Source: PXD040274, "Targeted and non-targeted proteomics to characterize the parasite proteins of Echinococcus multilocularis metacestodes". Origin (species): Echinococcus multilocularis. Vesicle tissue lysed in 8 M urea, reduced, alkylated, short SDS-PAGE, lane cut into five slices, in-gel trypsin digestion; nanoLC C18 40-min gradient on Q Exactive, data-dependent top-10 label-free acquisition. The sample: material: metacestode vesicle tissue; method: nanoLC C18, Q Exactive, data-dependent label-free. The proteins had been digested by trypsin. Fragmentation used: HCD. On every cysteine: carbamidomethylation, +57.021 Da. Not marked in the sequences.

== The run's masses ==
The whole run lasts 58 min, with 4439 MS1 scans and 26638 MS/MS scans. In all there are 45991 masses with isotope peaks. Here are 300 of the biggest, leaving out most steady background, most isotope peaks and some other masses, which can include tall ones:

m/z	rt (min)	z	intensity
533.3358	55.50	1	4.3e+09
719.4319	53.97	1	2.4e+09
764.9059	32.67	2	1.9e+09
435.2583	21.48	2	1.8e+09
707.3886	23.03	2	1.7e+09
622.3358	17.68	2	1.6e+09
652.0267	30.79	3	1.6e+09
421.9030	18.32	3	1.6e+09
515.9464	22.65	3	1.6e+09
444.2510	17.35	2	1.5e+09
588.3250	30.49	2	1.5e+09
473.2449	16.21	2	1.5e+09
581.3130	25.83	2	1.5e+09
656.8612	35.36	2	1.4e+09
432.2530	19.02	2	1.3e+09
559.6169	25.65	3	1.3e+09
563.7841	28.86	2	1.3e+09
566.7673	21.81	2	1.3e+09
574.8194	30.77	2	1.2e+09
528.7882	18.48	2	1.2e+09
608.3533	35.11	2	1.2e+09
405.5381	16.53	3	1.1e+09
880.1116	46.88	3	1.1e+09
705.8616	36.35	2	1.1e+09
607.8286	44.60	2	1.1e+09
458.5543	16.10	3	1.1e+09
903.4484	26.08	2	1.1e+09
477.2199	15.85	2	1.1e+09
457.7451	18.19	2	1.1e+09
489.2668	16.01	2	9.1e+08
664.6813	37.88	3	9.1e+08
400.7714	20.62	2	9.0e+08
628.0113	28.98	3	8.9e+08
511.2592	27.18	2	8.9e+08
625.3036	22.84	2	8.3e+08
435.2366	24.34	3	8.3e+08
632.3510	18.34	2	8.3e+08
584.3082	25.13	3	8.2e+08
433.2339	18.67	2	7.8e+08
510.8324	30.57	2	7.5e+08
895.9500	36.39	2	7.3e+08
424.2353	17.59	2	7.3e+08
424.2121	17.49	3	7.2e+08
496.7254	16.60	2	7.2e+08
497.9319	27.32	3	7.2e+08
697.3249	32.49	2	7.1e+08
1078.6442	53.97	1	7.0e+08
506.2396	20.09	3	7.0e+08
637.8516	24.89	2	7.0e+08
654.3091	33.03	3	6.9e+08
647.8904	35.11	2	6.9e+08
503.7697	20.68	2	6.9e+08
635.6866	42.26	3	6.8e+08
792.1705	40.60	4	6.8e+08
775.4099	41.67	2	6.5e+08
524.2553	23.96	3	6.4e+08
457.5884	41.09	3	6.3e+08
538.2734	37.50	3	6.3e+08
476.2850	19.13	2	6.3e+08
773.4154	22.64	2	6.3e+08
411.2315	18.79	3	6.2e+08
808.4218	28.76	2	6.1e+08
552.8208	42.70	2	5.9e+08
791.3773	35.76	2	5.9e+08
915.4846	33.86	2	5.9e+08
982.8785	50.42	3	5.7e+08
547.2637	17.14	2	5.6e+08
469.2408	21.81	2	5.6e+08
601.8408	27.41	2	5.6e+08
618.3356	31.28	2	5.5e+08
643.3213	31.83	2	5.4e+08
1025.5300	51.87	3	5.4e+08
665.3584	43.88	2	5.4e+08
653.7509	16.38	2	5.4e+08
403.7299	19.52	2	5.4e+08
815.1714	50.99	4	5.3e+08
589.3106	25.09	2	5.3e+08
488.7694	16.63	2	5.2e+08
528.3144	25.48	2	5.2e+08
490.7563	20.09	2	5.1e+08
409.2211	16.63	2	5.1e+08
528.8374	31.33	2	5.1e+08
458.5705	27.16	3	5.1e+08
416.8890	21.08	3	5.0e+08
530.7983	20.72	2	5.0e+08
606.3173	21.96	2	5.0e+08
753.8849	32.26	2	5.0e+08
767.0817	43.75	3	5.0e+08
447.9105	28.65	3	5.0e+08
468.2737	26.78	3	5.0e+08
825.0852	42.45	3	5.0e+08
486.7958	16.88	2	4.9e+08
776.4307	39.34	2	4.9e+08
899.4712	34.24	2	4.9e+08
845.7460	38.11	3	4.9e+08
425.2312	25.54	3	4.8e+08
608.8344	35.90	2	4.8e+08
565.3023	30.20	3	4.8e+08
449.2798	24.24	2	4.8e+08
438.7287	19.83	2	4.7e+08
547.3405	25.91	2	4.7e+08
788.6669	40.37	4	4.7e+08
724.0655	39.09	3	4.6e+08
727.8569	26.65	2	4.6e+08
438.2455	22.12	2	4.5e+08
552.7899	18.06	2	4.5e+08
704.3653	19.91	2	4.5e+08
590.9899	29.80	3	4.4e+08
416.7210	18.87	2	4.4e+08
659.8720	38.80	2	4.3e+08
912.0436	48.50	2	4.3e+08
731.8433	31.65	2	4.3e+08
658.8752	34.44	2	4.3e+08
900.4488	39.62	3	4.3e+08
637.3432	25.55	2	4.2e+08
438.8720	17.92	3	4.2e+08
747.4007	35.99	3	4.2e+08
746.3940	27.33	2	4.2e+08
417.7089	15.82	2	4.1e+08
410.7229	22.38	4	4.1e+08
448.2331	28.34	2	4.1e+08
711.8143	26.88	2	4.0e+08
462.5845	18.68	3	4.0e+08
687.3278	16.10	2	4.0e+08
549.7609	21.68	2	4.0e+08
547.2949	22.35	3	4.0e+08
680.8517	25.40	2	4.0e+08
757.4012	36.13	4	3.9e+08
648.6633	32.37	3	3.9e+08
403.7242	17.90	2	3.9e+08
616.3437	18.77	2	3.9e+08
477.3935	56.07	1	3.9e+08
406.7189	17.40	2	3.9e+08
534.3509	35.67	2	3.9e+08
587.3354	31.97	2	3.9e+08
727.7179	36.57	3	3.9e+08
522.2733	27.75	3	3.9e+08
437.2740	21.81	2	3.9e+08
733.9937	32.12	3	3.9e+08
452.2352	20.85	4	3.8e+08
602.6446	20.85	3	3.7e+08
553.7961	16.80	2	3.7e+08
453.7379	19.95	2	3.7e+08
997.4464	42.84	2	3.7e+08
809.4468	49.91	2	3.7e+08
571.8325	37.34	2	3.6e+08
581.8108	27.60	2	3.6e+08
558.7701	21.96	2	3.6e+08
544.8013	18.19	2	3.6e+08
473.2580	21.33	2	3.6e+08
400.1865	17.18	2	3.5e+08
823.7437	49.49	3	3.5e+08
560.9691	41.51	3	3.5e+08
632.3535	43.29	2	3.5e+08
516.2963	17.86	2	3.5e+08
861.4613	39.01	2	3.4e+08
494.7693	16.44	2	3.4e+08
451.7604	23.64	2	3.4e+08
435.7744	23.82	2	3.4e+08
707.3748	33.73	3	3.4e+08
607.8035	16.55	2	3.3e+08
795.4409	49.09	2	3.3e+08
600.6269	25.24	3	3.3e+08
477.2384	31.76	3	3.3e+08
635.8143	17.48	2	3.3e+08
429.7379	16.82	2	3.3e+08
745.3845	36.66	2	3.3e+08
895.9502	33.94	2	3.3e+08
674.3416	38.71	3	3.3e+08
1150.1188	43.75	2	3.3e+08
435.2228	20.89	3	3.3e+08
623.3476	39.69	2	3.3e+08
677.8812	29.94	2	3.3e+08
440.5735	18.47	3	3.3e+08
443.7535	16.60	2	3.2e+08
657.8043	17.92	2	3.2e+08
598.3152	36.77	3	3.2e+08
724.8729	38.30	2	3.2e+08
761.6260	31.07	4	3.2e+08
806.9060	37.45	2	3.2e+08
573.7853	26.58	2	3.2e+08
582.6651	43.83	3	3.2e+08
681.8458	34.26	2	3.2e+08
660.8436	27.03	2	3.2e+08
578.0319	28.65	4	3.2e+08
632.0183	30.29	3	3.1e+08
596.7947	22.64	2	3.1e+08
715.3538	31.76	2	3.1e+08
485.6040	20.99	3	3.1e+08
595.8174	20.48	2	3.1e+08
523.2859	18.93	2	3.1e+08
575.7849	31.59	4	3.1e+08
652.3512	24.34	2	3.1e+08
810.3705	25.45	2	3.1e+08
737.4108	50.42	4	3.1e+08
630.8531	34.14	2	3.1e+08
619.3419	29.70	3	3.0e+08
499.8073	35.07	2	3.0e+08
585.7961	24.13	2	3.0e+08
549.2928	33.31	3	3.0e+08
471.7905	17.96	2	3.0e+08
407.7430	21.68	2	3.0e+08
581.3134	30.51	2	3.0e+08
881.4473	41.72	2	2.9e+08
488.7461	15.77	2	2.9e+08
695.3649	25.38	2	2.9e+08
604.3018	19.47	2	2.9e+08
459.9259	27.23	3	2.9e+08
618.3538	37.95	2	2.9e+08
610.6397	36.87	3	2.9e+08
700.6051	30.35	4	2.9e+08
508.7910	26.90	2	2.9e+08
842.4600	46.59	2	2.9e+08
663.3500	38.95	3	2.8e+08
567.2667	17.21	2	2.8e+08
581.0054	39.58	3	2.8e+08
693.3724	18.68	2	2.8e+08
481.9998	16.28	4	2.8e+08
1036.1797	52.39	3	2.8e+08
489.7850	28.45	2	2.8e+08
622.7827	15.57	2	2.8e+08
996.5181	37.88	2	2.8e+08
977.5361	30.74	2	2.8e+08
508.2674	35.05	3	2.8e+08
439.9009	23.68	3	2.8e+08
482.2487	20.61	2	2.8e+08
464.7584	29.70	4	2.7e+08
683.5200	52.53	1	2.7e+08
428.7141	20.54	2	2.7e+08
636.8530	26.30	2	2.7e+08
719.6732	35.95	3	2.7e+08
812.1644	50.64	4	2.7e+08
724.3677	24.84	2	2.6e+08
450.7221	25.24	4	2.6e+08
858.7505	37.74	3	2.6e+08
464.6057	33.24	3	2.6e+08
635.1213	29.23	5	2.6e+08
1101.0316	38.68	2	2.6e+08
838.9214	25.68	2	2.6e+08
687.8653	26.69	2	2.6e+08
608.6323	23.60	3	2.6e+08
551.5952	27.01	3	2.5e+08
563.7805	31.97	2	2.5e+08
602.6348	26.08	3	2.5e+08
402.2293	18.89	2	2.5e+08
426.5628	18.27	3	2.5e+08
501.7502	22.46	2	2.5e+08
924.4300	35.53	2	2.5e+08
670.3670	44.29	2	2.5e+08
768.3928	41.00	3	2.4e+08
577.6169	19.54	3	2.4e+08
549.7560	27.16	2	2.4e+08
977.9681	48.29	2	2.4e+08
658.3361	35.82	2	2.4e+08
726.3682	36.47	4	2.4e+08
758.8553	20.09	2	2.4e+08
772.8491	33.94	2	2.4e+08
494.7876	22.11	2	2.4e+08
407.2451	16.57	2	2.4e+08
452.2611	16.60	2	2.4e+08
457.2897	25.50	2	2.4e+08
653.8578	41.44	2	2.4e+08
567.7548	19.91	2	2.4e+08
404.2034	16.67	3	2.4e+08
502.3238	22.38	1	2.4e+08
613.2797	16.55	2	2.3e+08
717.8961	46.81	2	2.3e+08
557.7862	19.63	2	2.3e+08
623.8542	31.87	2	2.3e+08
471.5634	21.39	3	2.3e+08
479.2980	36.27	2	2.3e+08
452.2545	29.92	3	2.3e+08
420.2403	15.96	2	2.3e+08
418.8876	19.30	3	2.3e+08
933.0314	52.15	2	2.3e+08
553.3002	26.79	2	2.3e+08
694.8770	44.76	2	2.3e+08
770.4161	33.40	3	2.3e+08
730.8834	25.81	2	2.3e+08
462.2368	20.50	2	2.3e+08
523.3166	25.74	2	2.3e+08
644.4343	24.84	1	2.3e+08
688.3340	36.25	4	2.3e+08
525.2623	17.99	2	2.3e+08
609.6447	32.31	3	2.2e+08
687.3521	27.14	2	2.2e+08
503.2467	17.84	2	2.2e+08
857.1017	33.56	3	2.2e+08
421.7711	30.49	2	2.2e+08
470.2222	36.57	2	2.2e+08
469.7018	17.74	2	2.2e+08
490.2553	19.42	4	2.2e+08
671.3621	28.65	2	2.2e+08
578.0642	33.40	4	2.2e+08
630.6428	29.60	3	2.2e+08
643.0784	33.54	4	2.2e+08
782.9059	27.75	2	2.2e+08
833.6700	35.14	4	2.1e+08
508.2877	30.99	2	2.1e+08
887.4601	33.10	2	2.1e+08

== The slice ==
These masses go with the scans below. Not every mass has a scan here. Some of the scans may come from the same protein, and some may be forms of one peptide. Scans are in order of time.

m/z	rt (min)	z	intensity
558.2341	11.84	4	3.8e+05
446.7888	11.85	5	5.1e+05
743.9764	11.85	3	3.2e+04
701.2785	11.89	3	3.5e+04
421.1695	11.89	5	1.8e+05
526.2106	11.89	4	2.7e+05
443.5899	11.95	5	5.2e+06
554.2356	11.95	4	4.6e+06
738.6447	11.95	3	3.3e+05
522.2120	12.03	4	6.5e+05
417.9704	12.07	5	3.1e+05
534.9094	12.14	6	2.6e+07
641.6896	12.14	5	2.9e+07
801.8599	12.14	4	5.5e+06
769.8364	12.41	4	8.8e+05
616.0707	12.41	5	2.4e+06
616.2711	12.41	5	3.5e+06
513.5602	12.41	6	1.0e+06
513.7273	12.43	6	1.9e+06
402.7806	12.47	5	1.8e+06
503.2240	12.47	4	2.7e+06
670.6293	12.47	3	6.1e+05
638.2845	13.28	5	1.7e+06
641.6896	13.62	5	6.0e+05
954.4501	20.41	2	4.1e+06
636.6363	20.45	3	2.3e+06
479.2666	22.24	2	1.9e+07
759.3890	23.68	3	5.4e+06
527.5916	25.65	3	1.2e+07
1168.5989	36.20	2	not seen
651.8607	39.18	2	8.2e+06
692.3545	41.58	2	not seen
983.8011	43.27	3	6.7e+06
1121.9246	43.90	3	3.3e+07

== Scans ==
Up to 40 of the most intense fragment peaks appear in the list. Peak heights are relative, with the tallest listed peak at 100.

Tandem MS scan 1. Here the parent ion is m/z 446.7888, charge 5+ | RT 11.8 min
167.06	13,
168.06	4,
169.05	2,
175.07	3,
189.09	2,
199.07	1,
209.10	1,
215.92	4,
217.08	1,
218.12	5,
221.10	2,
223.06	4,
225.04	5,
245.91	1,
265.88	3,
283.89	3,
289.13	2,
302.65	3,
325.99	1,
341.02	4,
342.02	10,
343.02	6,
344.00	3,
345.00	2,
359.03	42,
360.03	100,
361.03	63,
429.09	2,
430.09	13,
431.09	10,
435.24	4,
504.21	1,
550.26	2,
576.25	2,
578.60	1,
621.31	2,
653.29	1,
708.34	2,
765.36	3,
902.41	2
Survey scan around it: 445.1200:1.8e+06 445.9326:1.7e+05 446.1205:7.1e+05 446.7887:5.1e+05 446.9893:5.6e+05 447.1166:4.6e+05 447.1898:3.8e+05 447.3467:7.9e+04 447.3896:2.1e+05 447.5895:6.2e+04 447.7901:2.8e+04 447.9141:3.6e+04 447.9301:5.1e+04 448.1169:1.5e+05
Proposed peptide: [+42.0106]-SSSEAHM[+15.9949]HHHEHGSADCKK
How sure: 90%
Marked peaks:
a2	189.09
b2-H2O	199.07
b2	217.08
y3^2	218.12
y3	435.24
y4	550.26
y14^3	576.25
y5	621.31
y11^2	653.29
y6	708.34
y7	765.36
y8	902.41

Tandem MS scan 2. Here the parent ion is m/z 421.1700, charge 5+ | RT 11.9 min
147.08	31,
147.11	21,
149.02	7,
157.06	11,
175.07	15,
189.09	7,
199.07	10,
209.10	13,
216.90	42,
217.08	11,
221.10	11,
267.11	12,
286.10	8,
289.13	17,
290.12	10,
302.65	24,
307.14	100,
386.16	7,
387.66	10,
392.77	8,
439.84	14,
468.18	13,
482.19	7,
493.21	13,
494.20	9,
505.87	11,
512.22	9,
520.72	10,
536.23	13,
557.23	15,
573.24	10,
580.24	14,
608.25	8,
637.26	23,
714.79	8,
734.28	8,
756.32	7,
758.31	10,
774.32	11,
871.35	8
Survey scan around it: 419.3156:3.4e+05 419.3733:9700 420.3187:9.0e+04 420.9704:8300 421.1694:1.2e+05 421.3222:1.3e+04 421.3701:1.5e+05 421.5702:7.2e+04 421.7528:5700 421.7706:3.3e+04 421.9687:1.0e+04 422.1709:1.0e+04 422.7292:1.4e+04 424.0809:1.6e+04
Against scan 1, the neutral mass is about 128.09 Da lighter. Shared peaks include that scan's b2. Moved by the same mass: scan 1's y3 to 307.14 (y2 here), y5 to 493.21 (y4 here), y6 to 580.24 (y5 here), y7 to 637.26 (y6 here), y8 to 774.32 (y7 here).
Proposed peptide: [+42.0106]-SSSEAHM[+15.9949]HHHEHGSADCK
How sure: 98%
Marked peaks:
internal-SS-CO	147.08
y1	147.11
internal-SS-H2O	157.06
internal-SS	175.07
a2	189.09
b2-H2O	199.07
internal-AH	209.10
b2	217.08
internal-HE	267.11
b3-H2O	286.10
y2-H2O	289.13
y2-NH3	290.12
y2	307.14
y7^2	387.66
y4	493.21
y9^2	520.72
y14^3	557.23
y5	580.24
y6	637.26
y7	774.32

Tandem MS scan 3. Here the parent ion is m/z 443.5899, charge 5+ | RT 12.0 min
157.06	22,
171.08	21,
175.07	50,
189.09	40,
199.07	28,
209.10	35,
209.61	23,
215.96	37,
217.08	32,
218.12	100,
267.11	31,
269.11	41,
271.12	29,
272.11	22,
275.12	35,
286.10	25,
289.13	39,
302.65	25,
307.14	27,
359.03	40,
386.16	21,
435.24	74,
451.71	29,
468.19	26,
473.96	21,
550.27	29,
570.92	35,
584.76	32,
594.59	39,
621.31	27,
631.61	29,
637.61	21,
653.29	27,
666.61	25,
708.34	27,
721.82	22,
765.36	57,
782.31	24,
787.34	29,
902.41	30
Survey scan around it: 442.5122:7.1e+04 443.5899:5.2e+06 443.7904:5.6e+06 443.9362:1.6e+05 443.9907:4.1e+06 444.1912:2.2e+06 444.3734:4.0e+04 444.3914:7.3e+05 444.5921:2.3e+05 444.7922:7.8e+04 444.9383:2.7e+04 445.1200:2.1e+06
Relative to scan 1, this peptide measures about 15.99 Da lighter. Recurring here: that scan's y3, y3^2, y4, y5, y6, y7, y8 and y11^2. Moved by the same mass, divided by the ion's charge: scan 1's y14^3 to 570.92.
Proposed peptide: [+42.0106]-SSSEAHMHHHEHGSADCKK
How sure: 98%
Marked peaks:
internal-SS-H2O	157.06
internal-SS	175.07
a2	189.09
b2-H2O	199.07
internal-AH	209.10
y3-NH3^2	209.61
b2	217.08
y3^2	218.12
internal-HE	267.11
internal-HM	269.11
internal-HH	275.12
b3-H2O	286.10
internal-CK	289.13
y3	435.24
y8^2	451.71
y4	550.27
y14^3	570.92
y10^2	584.76
y15^3	594.59
y5	621.31
y16^3	637.61
y11^2	653.29
y17^3	666.61
y6	708.34
y12^2	721.82
y7	765.36
y13^2	787.34
y8	902.41

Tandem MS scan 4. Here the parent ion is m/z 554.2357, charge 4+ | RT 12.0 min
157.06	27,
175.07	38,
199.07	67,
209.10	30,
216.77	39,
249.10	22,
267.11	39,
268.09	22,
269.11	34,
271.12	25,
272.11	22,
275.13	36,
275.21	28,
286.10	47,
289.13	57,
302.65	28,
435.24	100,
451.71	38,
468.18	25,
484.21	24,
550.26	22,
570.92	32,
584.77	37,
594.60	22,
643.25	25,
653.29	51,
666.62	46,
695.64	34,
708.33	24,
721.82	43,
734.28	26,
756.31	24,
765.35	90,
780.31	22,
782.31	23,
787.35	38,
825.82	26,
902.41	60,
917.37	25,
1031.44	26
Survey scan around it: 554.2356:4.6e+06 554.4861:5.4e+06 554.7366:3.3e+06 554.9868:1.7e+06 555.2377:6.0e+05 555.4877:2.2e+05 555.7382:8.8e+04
Same neutral mass as scan 3, in a different charge state and at about the same time. Shared peaks include that scan's y8^2, y10^2, y11^2, y12^2, y13^2, y14^3, y15^3 and y17^3.
Proposed peptide: [+42.0106]-SSSEAHMHHHEHGSADCKK
How sure: 99%
Marked peaks:
internal-SS-H2O	157.06
internal-SS	175.07
b2-H2O	199.07
internal-AH	209.10
internal-HE-H2O	249.10
internal-HE	267.11
internal-HM	269.11
internal-HH	275.13
y2	275.21
b3-H2O	286.10
internal-CK	289.13
y3	435.24
y8^2	451.71
y4	550.26
y14^3	570.92
y10^2	584.77
y15^3	594.60
y11^2	653.29
y17^3	666.62
y18^3	695.64
y6	708.33
y12^2	721.82
y7	765.35
y13^2	787.35
y8	902.41
y9	1031.44

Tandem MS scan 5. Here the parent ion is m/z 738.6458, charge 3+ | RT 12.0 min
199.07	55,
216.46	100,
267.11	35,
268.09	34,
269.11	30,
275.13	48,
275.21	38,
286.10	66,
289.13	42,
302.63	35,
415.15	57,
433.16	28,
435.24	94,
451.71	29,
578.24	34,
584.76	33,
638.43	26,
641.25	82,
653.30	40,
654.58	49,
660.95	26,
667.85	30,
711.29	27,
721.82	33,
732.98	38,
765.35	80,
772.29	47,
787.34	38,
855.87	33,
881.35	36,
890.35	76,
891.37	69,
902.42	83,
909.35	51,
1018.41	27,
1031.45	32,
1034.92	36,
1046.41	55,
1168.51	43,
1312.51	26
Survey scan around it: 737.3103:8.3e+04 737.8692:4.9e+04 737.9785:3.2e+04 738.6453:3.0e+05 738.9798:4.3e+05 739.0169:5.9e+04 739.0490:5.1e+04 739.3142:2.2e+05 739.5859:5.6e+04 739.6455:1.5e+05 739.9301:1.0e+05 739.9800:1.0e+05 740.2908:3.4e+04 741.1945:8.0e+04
Same neutral mass as scan 4, in a different charge state and at about the same time. Shared peaks include scan 4's y7, y8, y8^2, y9, y10^2, y11^2, y12^2 and y13^2.
Proposed peptide: [+42.0106]-SSSEAHMHHHEHGSADCKK
How sure: 99%
Marked peaks:
b2-H2O	199.07
internal-HE	267.11
internal-HM	269.11
internal-HH	275.13
y2	275.21
b3-H2O	286.10
internal-CK	289.13
b4-H2O	415.15
b4	433.16
y3	435.24
y8^2	451.71
y10^2	584.76
b6	641.25
y11^2	653.30
y12^2	721.82
precursor-NH3^3	732.98
y7	765.35
b7	772.29
y13^2	787.34
y14^2	855.87
b16-H2O^2	881.35
b16^2	890.35
y8	902.42
b8	909.35
a9	1018.41
y9	1031.45
b9	1046.41
y10	1168.51
b11	1312.51

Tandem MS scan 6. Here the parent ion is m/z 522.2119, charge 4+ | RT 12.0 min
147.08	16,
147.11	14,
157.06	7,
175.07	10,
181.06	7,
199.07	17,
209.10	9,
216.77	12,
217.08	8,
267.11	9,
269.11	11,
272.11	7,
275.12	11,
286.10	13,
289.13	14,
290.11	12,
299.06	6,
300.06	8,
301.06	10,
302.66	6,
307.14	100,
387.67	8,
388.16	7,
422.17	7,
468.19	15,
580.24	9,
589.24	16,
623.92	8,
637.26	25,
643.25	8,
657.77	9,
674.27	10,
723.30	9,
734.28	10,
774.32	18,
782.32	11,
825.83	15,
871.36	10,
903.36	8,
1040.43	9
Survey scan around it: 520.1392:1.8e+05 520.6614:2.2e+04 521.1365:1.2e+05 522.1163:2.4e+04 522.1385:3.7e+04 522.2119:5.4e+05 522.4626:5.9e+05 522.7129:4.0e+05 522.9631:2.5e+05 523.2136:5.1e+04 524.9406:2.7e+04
Compared with scan 2, the neutral mass is about 16.00 Da lighter. Shared peaks include scan 2's b2, y1, y2, y5, y6, y7 and y7^2.
Proposed peptide: [+42.0106]-SSSEAHMHHHEHGSADCK
How sure: 99%
Marked peaks:
internal-SS-CO	147.08
y1	147.11
internal-SS-H2O	157.06
internal-SS	175.07
b2-H2O	199.07
internal-AH	209.10
b2	217.08
internal-HE	267.11
internal-HM	269.11
internal-HH	275.12
b3-H2O	286.10
y2-H2O	289.13
y2-NH3	290.11
y2	307.14
y7^2	387.67
y3	422.17
y5	580.24
y10^2	589.24
y16^3	623.92
y6	637.26
y11^2	657.77
y12^2	723.30
y7	774.32
y8	903.36
y9	1040.43

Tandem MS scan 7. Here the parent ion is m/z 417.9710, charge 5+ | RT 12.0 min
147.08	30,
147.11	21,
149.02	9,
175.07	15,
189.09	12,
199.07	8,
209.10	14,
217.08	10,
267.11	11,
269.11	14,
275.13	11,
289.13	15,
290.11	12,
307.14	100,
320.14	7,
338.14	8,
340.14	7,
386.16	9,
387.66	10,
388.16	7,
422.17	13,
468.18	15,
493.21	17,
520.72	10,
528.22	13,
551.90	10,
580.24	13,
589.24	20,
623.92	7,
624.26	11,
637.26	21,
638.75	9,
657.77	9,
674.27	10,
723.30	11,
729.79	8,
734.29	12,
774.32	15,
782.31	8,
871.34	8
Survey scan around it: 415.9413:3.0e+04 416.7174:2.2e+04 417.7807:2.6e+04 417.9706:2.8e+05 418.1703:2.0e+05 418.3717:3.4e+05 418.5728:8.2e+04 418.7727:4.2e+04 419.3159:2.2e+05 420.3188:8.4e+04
Same neutral mass as scan 6, at another charge and at about the same time. The peaks in common include scan 6's y5, y6, y7, y7^2, y10^2, y11^2, y12^2 and y16^3.
Proposed peptide: [+42.0106]-SSSEAHMHHHEHGSADCK
How sure: 99%
Marked peaks:
internal-SS-CO	147.08
y1	147.11
internal-SS	175.07
a2	189.09
b2-H2O	199.07
internal-AH	209.10
b2	217.08
internal-HE	267.11
internal-HM	269.11
internal-HH	275.13
y2-H2O	289.13
y2-NH3	290.11
y2	307.14
internal-EAH-H2O	320.14
internal-EAH	338.14
internal-AHM	340.14
y7^2	387.66
y3	422.17
y4	493.21
y9^2	520.72
y13^3	528.22
y14^3	551.90
y5	580.24
y10^2	589.24
y16^3	623.92
y16^3 iso1	624.26
y6	637.26
y11^2	657.77
y12^2	723.30
y7	774.32

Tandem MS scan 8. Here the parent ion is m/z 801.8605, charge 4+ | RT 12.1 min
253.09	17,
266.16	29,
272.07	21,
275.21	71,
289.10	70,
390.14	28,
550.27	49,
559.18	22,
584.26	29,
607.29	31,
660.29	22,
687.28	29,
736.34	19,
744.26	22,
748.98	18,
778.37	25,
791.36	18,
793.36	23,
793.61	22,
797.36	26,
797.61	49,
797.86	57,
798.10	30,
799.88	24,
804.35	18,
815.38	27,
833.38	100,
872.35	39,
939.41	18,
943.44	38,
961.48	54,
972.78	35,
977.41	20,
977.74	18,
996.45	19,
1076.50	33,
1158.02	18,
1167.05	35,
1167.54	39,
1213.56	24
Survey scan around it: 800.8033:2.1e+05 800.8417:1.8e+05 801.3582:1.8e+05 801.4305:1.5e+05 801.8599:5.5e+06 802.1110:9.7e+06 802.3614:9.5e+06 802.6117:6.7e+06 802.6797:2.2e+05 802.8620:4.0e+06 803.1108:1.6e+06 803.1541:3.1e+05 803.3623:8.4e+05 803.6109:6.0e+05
Proposed peptide: CQTGCHKPGVGHGTEPCKHDKPADCDKK
How sure: 90%
Marked peaks:
internal-HD	253.09
internal-HK	266.16
b2-NH3	272.07
y2	275.21
b2	289.10
b3	390.14
y4	550.27
internal-PADCD	559.18
y10^2	607.29
b12^2	660.29
internal-PADCDK	687.28
y6	736.34
b6	744.26
y21^3	778.37
b21^3	791.36
precursor-H2O^4	797.36
precursor-NH3^4	797.61
precursor-NH3^4 iso1	797.86
precursor-NH3^4 iso2	798.10
y13^2	799.88
y7-H2O	815.38
y7	833.38
b7	872.35
y16^2	943.44
y8	961.48
y26^3	972.78
b26^3	977.41
b18^2	996.45
y9	1076.50
y21-H2O^2	1158.02
y21^2	1167.05
y10	1213.56

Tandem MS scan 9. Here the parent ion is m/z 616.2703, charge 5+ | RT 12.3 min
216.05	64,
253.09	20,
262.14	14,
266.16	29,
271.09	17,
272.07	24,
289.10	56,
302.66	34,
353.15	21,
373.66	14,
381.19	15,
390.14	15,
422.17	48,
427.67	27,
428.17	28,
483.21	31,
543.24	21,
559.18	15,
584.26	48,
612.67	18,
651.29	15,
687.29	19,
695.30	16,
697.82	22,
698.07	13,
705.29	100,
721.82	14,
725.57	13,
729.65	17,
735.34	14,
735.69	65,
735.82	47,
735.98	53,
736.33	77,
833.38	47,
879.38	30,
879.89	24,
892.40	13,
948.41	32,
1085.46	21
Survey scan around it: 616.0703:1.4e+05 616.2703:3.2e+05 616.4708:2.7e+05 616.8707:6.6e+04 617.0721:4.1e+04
Proposed peptide: CQTGCHKPGVGHGTEPCKHDKPADCDK via the M+1 peak
How sure: 90%
Marked peaks:
internal-HD	253.09
y2	262.14
internal-HK	266.16
b2-H2O	271.09
b2-NH3	272.07
b2	289.10
y6^2	353.15
internal-KHD	381.19
b3	390.14
y3	422.17
b7-H2O^2	427.67
b7-NH3^2	428.17
internal-GCHK	483.21
y9^2	543.24
internal-PADCD	559.18
precursor-NH3^5	612.67
y17^3	651.29
y11^2	687.29
y6	705.29
y12^2	735.82
y12^2 iso1	736.33
y7	833.38
y15^2	879.38
y8	948.41
y9	1085.46

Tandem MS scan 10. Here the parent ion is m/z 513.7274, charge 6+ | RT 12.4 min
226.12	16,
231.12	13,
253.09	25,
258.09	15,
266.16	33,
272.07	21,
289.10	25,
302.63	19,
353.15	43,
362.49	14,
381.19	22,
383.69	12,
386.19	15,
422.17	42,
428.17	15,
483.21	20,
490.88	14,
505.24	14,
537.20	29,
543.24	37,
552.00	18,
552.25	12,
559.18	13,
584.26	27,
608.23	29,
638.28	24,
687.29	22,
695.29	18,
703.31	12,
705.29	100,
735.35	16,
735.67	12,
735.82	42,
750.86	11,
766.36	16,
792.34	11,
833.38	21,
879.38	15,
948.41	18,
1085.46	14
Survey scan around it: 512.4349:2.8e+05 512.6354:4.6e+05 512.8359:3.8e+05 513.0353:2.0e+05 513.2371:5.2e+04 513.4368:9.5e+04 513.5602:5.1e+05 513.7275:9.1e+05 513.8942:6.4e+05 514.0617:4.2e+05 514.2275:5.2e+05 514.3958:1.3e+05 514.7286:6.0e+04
Proposed peptide: CQTGCHKPGVGHGTEPCKHDKPADCDK via the M+1 peak
How sure: 99%
Marked peaks:
internal-HD	253.09
internal-PC	258.09
internal-HK	266.16
b2-NH3	272.07
b2	289.10
y6^2	353.15
y9^3	362.49
internal-KHD	381.19
internal-PCK	386.19
y3	422.17
b7-NH3^2	428.17
internal-GCHK	483.21
y12^3	490.88
y4	537.20
y9^2	543.24
internal-PADCD	559.18
y5	608.23
y11^2	687.29
y19^3	703.31
y6	705.29
y20^3	735.67
y12^2	735.82
internal-PCKHDK	766.36
y7	833.38
y15^2	879.38
y8	948.41
y9	1085.46

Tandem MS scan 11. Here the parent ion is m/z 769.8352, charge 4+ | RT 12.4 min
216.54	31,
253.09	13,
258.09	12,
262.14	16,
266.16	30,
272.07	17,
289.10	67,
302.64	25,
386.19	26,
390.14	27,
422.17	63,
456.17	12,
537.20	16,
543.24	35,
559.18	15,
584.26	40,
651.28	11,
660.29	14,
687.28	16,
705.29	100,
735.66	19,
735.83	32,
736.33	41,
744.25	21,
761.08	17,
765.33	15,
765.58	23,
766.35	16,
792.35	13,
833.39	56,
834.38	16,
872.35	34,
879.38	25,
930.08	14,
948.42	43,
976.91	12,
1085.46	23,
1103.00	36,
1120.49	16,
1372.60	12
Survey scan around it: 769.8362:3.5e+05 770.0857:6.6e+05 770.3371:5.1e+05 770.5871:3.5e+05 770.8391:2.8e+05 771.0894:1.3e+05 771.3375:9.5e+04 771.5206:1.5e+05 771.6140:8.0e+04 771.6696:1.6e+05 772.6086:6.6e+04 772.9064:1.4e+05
Relative to scan 8, the neutral mass is about 128.10 Da lighter. The peaks in common include scan 8's b2, b3, b6, b7 and b12^2. Shifted by that mass: that scan's y4 to 422.17 (y3 here), y7 to 705.29 (y6 here), y8 to 833.39 (y7 here), y9 to 948.42 (y8 here), y10 to 1085.46 (y9 here).
Proposed peptide: CQTGCHKPGVGHGTEPCKHDKPADCDK
How sure: 99%
Marked peaks:
internal-HD	253.09
internal-PC	258.09
y2	262.14
internal-HK	266.16
b2-NH3	272.07
b2	289.10
internal-PCK	386.19
b3	390.14
y3	422.17
internal-TGCH	456.17
y4	537.20
y9^2	543.24
internal-PADCD	559.18
y17^3	651.28
b12^2	660.29
y6-H2O	687.28
y6	705.29
y20^3	735.66
y12^2	735.83
y12^2 iso1	736.33
b6	744.25
precursor-H2O^4	765.33
precursor-NH3^4	765.58
y7	833.39
b7	872.35
y15^2	879.38
y25^3	930.08
y8	948.42
y9	1085.46
y20^2	1103.00

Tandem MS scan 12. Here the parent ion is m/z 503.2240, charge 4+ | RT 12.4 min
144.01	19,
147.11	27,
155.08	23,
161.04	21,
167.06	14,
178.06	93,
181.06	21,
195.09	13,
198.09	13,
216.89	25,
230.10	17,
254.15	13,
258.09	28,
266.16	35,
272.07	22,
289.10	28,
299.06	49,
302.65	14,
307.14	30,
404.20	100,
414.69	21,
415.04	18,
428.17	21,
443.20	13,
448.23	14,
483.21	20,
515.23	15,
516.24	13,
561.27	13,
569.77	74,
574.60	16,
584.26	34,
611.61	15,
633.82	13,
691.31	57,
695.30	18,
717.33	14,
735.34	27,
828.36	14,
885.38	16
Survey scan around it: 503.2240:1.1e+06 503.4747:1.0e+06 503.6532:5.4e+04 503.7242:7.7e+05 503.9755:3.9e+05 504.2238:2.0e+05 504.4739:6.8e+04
Compared with scan 11, this peptide measures about 1066.44 Da lighter. Shared peaks include scan 11's b2. Shifted by that mass, divided by the ion's charge: that scan's y20^2 to 569.77 (y11^2 here), y25^3 to 574.60 (y16^3 here).
Proposed peptide: CQTGCHKPGVGHGTEPCK
How sure: 99%
Marked peaks:
y1	147.11
internal-PG	155.08
internal-GH	195.09
internal-PC-CO	230.10
internal-PGV	254.15
internal-PC	258.09
internal-HK	266.16
b2-NH3	272.07
b2	289.10
y2	307.14
y3	404.20
y7^2	414.69
y8^2	443.20
internal-PGVGH	448.23
internal-GCHK	483.21
y4-H2O	515.23
y11^2	569.77
y16^3	574.60
y12^2	633.82
y6	691.31
y7	828.36

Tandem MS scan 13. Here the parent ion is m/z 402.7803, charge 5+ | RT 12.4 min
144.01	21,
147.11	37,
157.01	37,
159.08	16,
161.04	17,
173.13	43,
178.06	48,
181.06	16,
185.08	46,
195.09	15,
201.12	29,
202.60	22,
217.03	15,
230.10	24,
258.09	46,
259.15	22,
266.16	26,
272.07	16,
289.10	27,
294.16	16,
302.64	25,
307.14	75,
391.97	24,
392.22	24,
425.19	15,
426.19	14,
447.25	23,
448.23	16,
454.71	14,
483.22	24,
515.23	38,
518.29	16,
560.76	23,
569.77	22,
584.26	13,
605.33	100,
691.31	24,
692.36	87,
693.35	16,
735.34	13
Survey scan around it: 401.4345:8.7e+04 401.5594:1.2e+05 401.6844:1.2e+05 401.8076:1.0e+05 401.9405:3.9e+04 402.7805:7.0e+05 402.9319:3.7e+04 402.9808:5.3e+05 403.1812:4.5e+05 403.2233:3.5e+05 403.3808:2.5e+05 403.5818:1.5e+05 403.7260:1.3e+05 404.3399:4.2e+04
The same neutral mass as scan 12, in a different charge state and at about the same time. Shared peaks include scan 12's b2, y1, y2, y6 and y11^2.
Proposed peptide: CQTGCHKPGVGHGTEPCK
How sure: 90%
Marked peaks:
y1	147.11
y3^2	202.60
b2-NH3	272.07
b2	289.10
y2	307.14
internal-CHK	426.19
internal-PGVGH	448.23
internal-GCHK	483.22
y4-H2O	515.23
y11-H2O^2	560.76
y11^2	569.77
y6	691.31
Apparently also in the isolation window: LSSAASAAK, 2+, precursor 403.22. Ions: b2 201.12, y5 447.25, y6 518.29, y7 605.33, y8 692.36

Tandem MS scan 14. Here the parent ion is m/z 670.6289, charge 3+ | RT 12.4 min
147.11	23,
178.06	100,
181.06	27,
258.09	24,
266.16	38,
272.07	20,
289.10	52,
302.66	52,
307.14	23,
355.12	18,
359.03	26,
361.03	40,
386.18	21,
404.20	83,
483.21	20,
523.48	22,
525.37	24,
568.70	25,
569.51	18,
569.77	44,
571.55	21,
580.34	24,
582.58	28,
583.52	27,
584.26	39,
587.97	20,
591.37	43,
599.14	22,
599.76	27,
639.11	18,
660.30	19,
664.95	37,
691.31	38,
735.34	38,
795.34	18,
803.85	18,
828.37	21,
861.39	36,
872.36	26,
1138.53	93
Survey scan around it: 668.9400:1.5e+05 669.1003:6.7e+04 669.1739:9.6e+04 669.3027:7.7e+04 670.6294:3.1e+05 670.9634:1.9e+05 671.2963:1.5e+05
The same neutral mass as scan 13, at another charge and at about the same time. Recurring here: scan 13's b2, y1, y2, y6 and y11^2.
Proposed peptide: CQTGCHKPGVGHGTEPCK
How sure: 90%
Marked peaks:
y1	147.11
internal-PC	258.09
internal-HK	266.16
b2-NH3	272.07
b2	289.10
y2	307.14
internal-GCH	355.12
y3-H2O	386.18
y3	404.20
internal-GCHK	483.21
y11^2	569.77
b12^2	660.30
precursor-NH3^3	664.95
y6	691.31
b15-NH3^2	795.34
b15^2	803.85
y7	828.37
y16^2	861.39
y11	1138.53

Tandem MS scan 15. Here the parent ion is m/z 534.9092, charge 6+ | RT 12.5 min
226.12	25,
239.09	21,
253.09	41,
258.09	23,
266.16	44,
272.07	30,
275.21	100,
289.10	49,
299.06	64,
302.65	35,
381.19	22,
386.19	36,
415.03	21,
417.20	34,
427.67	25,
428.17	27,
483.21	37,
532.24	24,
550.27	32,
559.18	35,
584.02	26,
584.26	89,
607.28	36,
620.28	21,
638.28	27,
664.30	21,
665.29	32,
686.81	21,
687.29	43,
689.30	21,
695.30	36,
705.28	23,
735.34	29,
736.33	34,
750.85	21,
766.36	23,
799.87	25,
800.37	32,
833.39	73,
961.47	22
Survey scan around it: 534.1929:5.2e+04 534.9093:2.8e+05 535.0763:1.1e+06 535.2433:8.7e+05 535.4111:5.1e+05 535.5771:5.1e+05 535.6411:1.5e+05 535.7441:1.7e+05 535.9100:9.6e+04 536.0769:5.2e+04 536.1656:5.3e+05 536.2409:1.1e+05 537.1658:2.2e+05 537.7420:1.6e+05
The same neutral mass as scan 8, in a different charge state and at about the same time. Recurring here: scan 8's b2, y2, y4, y6, y7, y8, y10^2 and y13^2.
Proposed peptide: CQTGCHKPGVGHGTEPCKHDKPADCDKK
How sure: 90%
Marked peaks:
b2-NH3	272.07
y2	275.21
b2	289.10
internal-KHD	381.19
internal-PCK	386.19
y7^2	417.20
b7-H2O^2	427.67
b7-NH3^2	428.17
internal-GCHK	483.21
y4	550.27
internal-PADCD	559.18
y10^2	607.28
y5	665.29
y6	736.33
y13^2	799.87
y13^2 iso1	800.37
y7	833.39
y8	961.47

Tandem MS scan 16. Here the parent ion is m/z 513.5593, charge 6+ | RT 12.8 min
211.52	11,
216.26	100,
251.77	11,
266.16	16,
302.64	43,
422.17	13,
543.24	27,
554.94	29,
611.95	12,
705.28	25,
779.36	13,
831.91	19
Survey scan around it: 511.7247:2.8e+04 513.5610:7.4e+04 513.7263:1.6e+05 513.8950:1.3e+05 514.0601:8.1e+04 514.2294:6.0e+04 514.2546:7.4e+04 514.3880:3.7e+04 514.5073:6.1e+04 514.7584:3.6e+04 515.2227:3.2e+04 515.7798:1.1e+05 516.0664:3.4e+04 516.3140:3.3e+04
The same neutral mass as scan 11, in a different charge state and at about the same time. Recurring here: that scan's y3, y6 and y9^2.
Proposed peptide: CQTGCHKPGVGHGTEPCKHDKPADCDK
How sure: 60%
Marked peaks:
y3	422.17
y9^2	543.24
y6	705.28

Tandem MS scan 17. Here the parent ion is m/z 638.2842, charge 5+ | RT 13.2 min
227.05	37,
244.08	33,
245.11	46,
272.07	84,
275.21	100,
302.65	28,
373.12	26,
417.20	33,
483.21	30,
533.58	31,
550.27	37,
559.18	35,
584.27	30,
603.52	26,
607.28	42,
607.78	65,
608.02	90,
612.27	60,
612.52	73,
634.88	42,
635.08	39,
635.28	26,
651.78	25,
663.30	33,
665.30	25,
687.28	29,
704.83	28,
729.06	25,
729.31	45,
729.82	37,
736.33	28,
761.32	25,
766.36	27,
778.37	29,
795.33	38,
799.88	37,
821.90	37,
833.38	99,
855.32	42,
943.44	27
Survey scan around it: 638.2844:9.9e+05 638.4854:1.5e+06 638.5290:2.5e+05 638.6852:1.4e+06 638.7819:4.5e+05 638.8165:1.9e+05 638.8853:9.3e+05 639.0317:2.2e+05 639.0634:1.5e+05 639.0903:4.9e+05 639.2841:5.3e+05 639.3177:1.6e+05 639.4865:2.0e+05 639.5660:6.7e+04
Proposed peptide: CQ[-17.0265]TGCHKPGVGHGTEPCKHDKPADCDKK
How sure: 40%
Marked peaks:
a2	244.08
b2	272.07
y2	275.21
b3	373.12
y7^2	417.20
internal-GCHK	483.21
y13^3	533.58
y4	550.27
internal-PADCD	559.18
y10^2	607.28
precursor-NH3^5	634.88
precursor-NH3^5 iso1	635.08
precursor-NH3^5 iso2	635.28
b12^2	651.78
y5	665.30
internal-PADCDK	687.28
y6	736.33
y21^3	778.37
b15^2	795.33
y13^2	799.88
y7	833.38
b7	855.32
y16^2	943.44

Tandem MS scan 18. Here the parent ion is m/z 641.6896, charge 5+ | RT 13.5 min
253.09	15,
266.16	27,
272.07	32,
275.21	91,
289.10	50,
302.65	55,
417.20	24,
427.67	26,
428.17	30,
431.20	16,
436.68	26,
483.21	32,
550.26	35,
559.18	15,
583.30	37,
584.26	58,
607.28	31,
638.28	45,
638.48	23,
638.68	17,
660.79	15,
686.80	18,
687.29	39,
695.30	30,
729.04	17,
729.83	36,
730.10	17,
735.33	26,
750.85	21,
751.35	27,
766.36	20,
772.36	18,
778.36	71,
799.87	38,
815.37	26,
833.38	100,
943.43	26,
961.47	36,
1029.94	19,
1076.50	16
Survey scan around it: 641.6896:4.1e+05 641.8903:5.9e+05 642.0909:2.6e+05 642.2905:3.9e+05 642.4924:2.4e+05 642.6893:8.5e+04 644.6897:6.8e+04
The same neutral mass as scan 15, at another charge. The peaks in common include that scan's b2, y2, y4, y7, y7^2, y8, y10^2 and y13^2.
Proposed peptide: CQTGCHKPGVGHGTEPCKHDKPADCDKK
How sure: 90%
Marked peaks:
internal-HD	253.09
internal-HK	266.16
b2-NH3	272.07
y2	275.21
b2	289.10
y7^2	417.20
b7-H2O^2	427.67
b7-NH3^2	428.17
b7^2	436.68
internal-GCHK	483.21
y4	550.26
internal-PADCD	559.18
y10^2	607.28
precursor-NH3^5	638.28
precursor-NH3^5 iso1	638.48
precursor-NH3^5 iso2	638.68
y12^2	751.35
internal-PCKHDK	766.36
y21^3	778.36
y13^2	799.87
y7-H2O	815.37
y7	833.38
y16^2	943.43
y8	961.47
y9	1076.50

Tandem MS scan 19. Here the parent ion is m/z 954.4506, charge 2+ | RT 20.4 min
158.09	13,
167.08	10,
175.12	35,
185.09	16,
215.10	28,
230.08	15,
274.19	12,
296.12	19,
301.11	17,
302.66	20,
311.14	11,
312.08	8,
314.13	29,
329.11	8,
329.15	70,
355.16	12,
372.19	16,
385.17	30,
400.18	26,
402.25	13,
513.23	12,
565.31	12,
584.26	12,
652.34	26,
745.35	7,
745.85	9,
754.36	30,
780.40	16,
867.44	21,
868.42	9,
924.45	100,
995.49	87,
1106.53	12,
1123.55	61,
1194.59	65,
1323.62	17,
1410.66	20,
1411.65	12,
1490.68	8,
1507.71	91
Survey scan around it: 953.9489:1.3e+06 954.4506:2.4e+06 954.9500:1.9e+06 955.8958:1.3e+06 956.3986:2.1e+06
Proposed peptide: VDNAPSEAQAGSQSYQVR via the M+1 peak
How sure: 99%
Marked peaks:
y1-NH3	158.09
internal-PS-H2O	167.08
y1	175.12
internal-PS	185.09
b2	215.10
internal-DN	230.08
y2	274.19
internal-PSE-H2O	296.12
internal-DNA	301.11
b3-H2O	311.14
internal-PSE	314.13
b3	329.15
a4	372.19
internal-APSE	385.17
b4	400.18
y3	402.25
internal-PSEAQ	513.23
y4	565.31
b6	584.26
y5	652.34
y14-NH3^2	745.85
y14^2	754.36
y6	780.40
y7	867.44
y8	924.45
y9	995.49
y10-NH3	1106.53
y10	1123.55
y11	1194.59
y12	1323.62
y13	1410.66
y14-NH3	1490.68
y14	1507.71

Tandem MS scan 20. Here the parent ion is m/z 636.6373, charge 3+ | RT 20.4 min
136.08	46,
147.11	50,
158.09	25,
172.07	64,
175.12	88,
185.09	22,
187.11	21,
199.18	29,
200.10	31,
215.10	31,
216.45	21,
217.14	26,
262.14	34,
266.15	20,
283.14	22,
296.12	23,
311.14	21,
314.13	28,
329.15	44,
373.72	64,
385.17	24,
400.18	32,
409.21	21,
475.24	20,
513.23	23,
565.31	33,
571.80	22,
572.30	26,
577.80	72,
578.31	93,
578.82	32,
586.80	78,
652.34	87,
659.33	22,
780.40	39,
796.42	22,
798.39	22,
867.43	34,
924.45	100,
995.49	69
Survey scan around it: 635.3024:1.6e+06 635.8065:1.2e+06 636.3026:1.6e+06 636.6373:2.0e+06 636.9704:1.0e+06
Proposed peptide: VDNAPSEAQAGSQSYQVR via the M+1 peak
How sure: 99%
Marked peaks:
imm Y	136.08
y1-NH3	158.09
y1	175.12
internal-PS	185.09
a2	187.11
internal-AQ	200.10
b2	215.10
internal-PSE-H2O	296.12
b3-H2O	311.14
internal-PSE	314.13
b3	329.15
internal-APSE	385.17
b4	400.18
internal-PSEAQ	513.23
y4	565.31
y5	652.34
y6	780.40
y7	867.43
y8	924.45
y9	995.49

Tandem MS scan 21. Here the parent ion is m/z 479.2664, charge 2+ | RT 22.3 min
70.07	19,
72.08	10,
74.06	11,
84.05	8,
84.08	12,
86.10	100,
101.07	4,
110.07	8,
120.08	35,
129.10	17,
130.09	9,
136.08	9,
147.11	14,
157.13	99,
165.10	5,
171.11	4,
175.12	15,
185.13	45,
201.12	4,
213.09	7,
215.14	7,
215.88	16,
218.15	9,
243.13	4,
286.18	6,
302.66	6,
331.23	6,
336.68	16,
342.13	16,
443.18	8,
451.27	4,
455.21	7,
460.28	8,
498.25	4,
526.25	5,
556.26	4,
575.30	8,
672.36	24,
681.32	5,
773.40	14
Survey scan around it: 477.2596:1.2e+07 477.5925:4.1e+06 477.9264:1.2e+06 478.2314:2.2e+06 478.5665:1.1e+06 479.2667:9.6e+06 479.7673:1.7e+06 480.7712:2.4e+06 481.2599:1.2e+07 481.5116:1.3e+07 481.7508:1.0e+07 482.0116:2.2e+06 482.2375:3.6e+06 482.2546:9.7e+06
Proposed peptide: AITPDELAK
How sure: 99%
Marked peaks:
imm P	70.07
imm T	74.06
imm E-H2O	84.05
imm K-NH3	84.08
imm L/I	86.10
y1-H2O	129.10
y1-NH3	130.09
y1	147.11
a2	157.13
b2	185.13
y2-NH3	201.12
internal-PD	213.09
internal-IT	215.14
y2	218.15
internal-EL	243.13
b3	286.18
y3	331.23
y6^2	336.68
internal-PDE	342.13
internal-TPDE	443.18
internal-PDEL	455.21
y4	460.28
b5	498.25
internal-PDELA	526.25
y5	575.30
y6	672.36
y7	773.40

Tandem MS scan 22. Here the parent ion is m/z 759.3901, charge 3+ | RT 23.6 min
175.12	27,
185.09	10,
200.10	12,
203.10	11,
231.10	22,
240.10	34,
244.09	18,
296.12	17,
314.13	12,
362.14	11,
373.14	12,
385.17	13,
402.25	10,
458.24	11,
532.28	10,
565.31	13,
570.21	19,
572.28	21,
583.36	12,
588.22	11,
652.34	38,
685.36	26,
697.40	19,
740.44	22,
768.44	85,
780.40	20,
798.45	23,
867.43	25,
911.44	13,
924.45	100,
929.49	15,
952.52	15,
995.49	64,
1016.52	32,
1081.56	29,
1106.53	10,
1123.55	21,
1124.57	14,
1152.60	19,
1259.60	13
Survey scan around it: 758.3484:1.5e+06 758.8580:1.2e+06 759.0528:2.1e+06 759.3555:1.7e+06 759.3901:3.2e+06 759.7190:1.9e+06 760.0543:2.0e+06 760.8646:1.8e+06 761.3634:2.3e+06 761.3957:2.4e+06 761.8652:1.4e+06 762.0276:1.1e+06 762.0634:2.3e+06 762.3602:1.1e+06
Proposed peptide: VIRVDNAPSEAQAGSQSYQVR via the M+1 peak
How sure: 99%
Marked peaks:
y1	175.12
internal-PS	185.09
internal-AQ	200.10
internal-PSE-H2O	296.12
internal-PSE	314.13
internal-APSE	385.17
y3	402.25
b10-H2O^2	532.28
y4	565.31
b5	583.36
y5	652.34
b6	697.40
a7	740.44
b7	768.44
y6	780.40
y7	867.43
y8	924.45
b9	952.52
y9	995.49
b10	1081.56
y10-NH3	1106.53
y10	1123.55
b11	1152.60

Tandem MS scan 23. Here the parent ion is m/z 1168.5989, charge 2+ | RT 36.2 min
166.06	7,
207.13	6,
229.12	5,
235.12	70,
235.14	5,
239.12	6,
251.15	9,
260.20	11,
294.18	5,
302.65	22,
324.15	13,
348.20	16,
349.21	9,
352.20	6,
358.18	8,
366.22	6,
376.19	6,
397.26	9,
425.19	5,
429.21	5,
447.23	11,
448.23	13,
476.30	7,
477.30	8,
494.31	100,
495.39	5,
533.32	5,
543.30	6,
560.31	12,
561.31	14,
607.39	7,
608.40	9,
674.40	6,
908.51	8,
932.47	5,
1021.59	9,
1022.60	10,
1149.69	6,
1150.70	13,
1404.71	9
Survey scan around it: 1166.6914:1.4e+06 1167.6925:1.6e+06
Proposed peptide: WHTHIVSAPNPVFNEEALFK
How sure: 60%
Marked peaks:
y2	294.18
b2	324.15
b3	425.19
b8	932.47
y12	1404.71

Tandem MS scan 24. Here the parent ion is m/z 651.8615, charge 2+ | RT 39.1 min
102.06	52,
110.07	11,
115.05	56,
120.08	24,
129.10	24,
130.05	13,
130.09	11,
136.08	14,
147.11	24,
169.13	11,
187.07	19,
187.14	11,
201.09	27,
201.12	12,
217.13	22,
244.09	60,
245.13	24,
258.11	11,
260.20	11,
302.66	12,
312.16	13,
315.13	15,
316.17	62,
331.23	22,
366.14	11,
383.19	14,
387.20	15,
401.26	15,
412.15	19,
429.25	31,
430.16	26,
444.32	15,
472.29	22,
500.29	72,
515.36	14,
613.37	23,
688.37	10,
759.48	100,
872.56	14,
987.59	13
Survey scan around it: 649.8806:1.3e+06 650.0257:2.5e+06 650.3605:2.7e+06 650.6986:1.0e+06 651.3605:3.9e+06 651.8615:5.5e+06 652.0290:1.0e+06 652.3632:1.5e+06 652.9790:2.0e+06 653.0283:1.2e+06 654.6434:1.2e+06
Proposed peptide: GGEADIPFALAIK via the M+1 peak
How sure: 99%
Marked peaks:
imm E	102.06
b2	115.05
imm F	120.08
y1-H2O	129.10
y1-NH3	130.09
y1	147.11
internal-GE	187.07
internal-EA	201.09
internal-PF-CO	217.13
b3	244.09
internal-PF	245.13
internal-GEA	258.11
y2	260.20
b4	315.13
internal-PFA	316.17
y3	331.23
b5-H2O	412.15
internal-IPFA	429.25
b5	430.16
y4	444.32
internal-PFALA	500.29
y5	515.36
internal-PFALAI	613.37
y7	759.48
y8	872.56
y9	987.59

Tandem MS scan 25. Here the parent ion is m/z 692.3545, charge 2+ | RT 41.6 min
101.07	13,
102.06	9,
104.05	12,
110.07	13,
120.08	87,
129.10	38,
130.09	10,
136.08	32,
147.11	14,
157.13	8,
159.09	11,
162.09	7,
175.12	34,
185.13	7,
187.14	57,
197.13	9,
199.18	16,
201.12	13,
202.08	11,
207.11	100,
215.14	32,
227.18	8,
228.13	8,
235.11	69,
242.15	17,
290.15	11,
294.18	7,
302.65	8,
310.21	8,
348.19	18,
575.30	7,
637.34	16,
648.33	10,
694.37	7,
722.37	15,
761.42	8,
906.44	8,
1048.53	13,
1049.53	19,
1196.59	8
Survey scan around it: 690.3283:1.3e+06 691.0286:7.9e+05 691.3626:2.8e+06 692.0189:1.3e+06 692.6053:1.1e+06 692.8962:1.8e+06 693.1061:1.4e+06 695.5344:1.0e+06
Proposed peptide: not identified

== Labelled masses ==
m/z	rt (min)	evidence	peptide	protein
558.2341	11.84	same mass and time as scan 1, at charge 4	[+42.0106]-SSSEAHM[+15.9949]HHHEHGSADCKK	Expressed conserved protein (A0A087VYA2)
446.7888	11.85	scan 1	[+42.0106]-SSSEAHM[+15.9949]HHHEHGSADCKK	Expressed conserved protein (A0A087VYA2)
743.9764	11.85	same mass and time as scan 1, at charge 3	[+42.0106]-SSSEAHM[+15.9949]HHHEHGSADCKK	Expressed conserved protein (A0A087VYA2)
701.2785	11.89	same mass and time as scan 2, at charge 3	[+42.0106]-SSSEAHM[+15.9949]HHHEHGSADCK	Expressed conserved protein (A0A087VYA2)
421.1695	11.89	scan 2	[+42.0106]-SSSEAHM[+15.9949]HHHEHGSADCK	Expressed conserved protein (A0A087VYA2)
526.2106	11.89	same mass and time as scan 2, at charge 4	[+42.0106]-SSSEAHM[+15.9949]HHHEHGSADCK	Expressed conserved protein (A0A087VYA2)
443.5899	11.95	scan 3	[+42.0106]-SSSEAHMHHHEHGSADCKK	Expressed conserved protein (A0A087VYA2)
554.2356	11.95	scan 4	[+42.0106]-SSSEAHMHHHEHGSADCKK	Expressed conserved protein (A0A087VYA2)
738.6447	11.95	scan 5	[+42.0106]-SSSEAHMHHHEHGSADCKK	Expressed conserved protein (A0A087VYA2)
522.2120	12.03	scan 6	[+42.0106]-SSSEAHMHHHEHGSADCK	Expressed conserved protein (A0A087VYA2)
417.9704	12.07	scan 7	[+42.0106]-SSSEAHMHHHEHGSADCK	Expressed conserved protein (A0A087VYA2)
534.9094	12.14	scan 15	CQTGCHKPGVGHGTEPCKHDKPADCDKK	Expressed conserved protein (A0A087VYA2)
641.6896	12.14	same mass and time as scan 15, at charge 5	CQTGCHKPGVGHGTEPCKHDKPADCDKK	Expressed conserved protein (A0A087VYA2)
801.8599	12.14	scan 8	CQTGCHKPGVGHGTEPCKHDKPADCDKK	Expressed conserved protein (A0A087VYA2)
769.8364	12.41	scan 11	CQTGCHKPGVGHGTEPCKHDKPADCDK	Expressed conserved protein (A0A087VYA2)
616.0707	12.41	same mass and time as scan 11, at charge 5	CQTGCHKPGVGHGTEPCKHDKPADCDK	Expressed conserved protein (A0A087VYA2)
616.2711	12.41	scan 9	CQTGCHKPGVGHGTEPCKHDKPADCDK via the M+1 peak	Expressed conserved protein (A0A087VYA2)
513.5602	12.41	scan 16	CQTGCHKPGVGHGTEPCKHDKPADCDK (uncertain)	Expressed conserved protein (A0A087VYA2), if the peptide is right
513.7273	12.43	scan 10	CQTGCHKPGVGHGTEPCKHDKPADCDK via the M+1 peak	Expressed conserved protein (A0A087VYA2)
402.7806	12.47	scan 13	CQTGCHKPGVGHGTEPCK	Expressed conserved protein (A0A087VYA2)
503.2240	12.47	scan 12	CQTGCHKPGVGHGTEPCK	Expressed conserved protein (A0A087VYA2)
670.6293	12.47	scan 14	CQTGCHKPGVGHGTEPCK	Expressed conserved protein (A0A087VYA2)
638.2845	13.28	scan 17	CQ[-17.0265]TGCHKPGVGHGTEPCKHDKPADCDKK (only a guess)	Expressed conserved protein (A0A087VYA2), if the peptide is right
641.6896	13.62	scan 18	CQTGCHKPGVGHGTEPCKHDKPADCDKK	Expressed conserved protein (A0A087VYA2)
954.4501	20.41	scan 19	VDNAPSEAQAGSQSYQVR via the M+1 peak	Synaptotagmin (A0A068Y5C2)
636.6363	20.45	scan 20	VDNAPSEAQAGSQSYQVR via the M+1 peak	Synaptotagmin (A0A068Y5C2)
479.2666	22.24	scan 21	AITPDELAK	Synaptotagmin (A0A068Y5C2)
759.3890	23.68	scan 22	VIRVDNAPSEAQAGSQSYQVR via the M+1 peak	Synaptotagmin (A0A068Y5C2)
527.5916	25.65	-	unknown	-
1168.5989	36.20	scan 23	WHTHIVSAPNPVFNEEALFK (uncertain)	Synaptotagmin (A0A068Y5C2), if the peptide is right
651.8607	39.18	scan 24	GGEADIPFALAIK via the M+1 peak	Synaptotagmin (A0A068Y5C2)
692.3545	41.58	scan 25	unknown	-
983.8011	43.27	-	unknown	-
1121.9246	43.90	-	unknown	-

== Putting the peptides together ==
- Scans 1, 2, 3, 4, 5, 6, 7, 8, 9, 10, 11, 12, 13, 14, 15 and 18: 5 peptides of Expressed conserved protein (EmuJ_000108800, A0A087VYA2). These scans cover residues 2-20 and 30-57 of its 74 residues. Scans 16 and 17 may belong here too.
- Scans 19, 20, 21, 22 and 24: 4 peptides of Synaptotagmin (EmuJ_000470900, A0A068Y5C2). These scans cover residues 211-231, 263-271 and 304-316 of its 526 residues. Scan 23 may belong here too.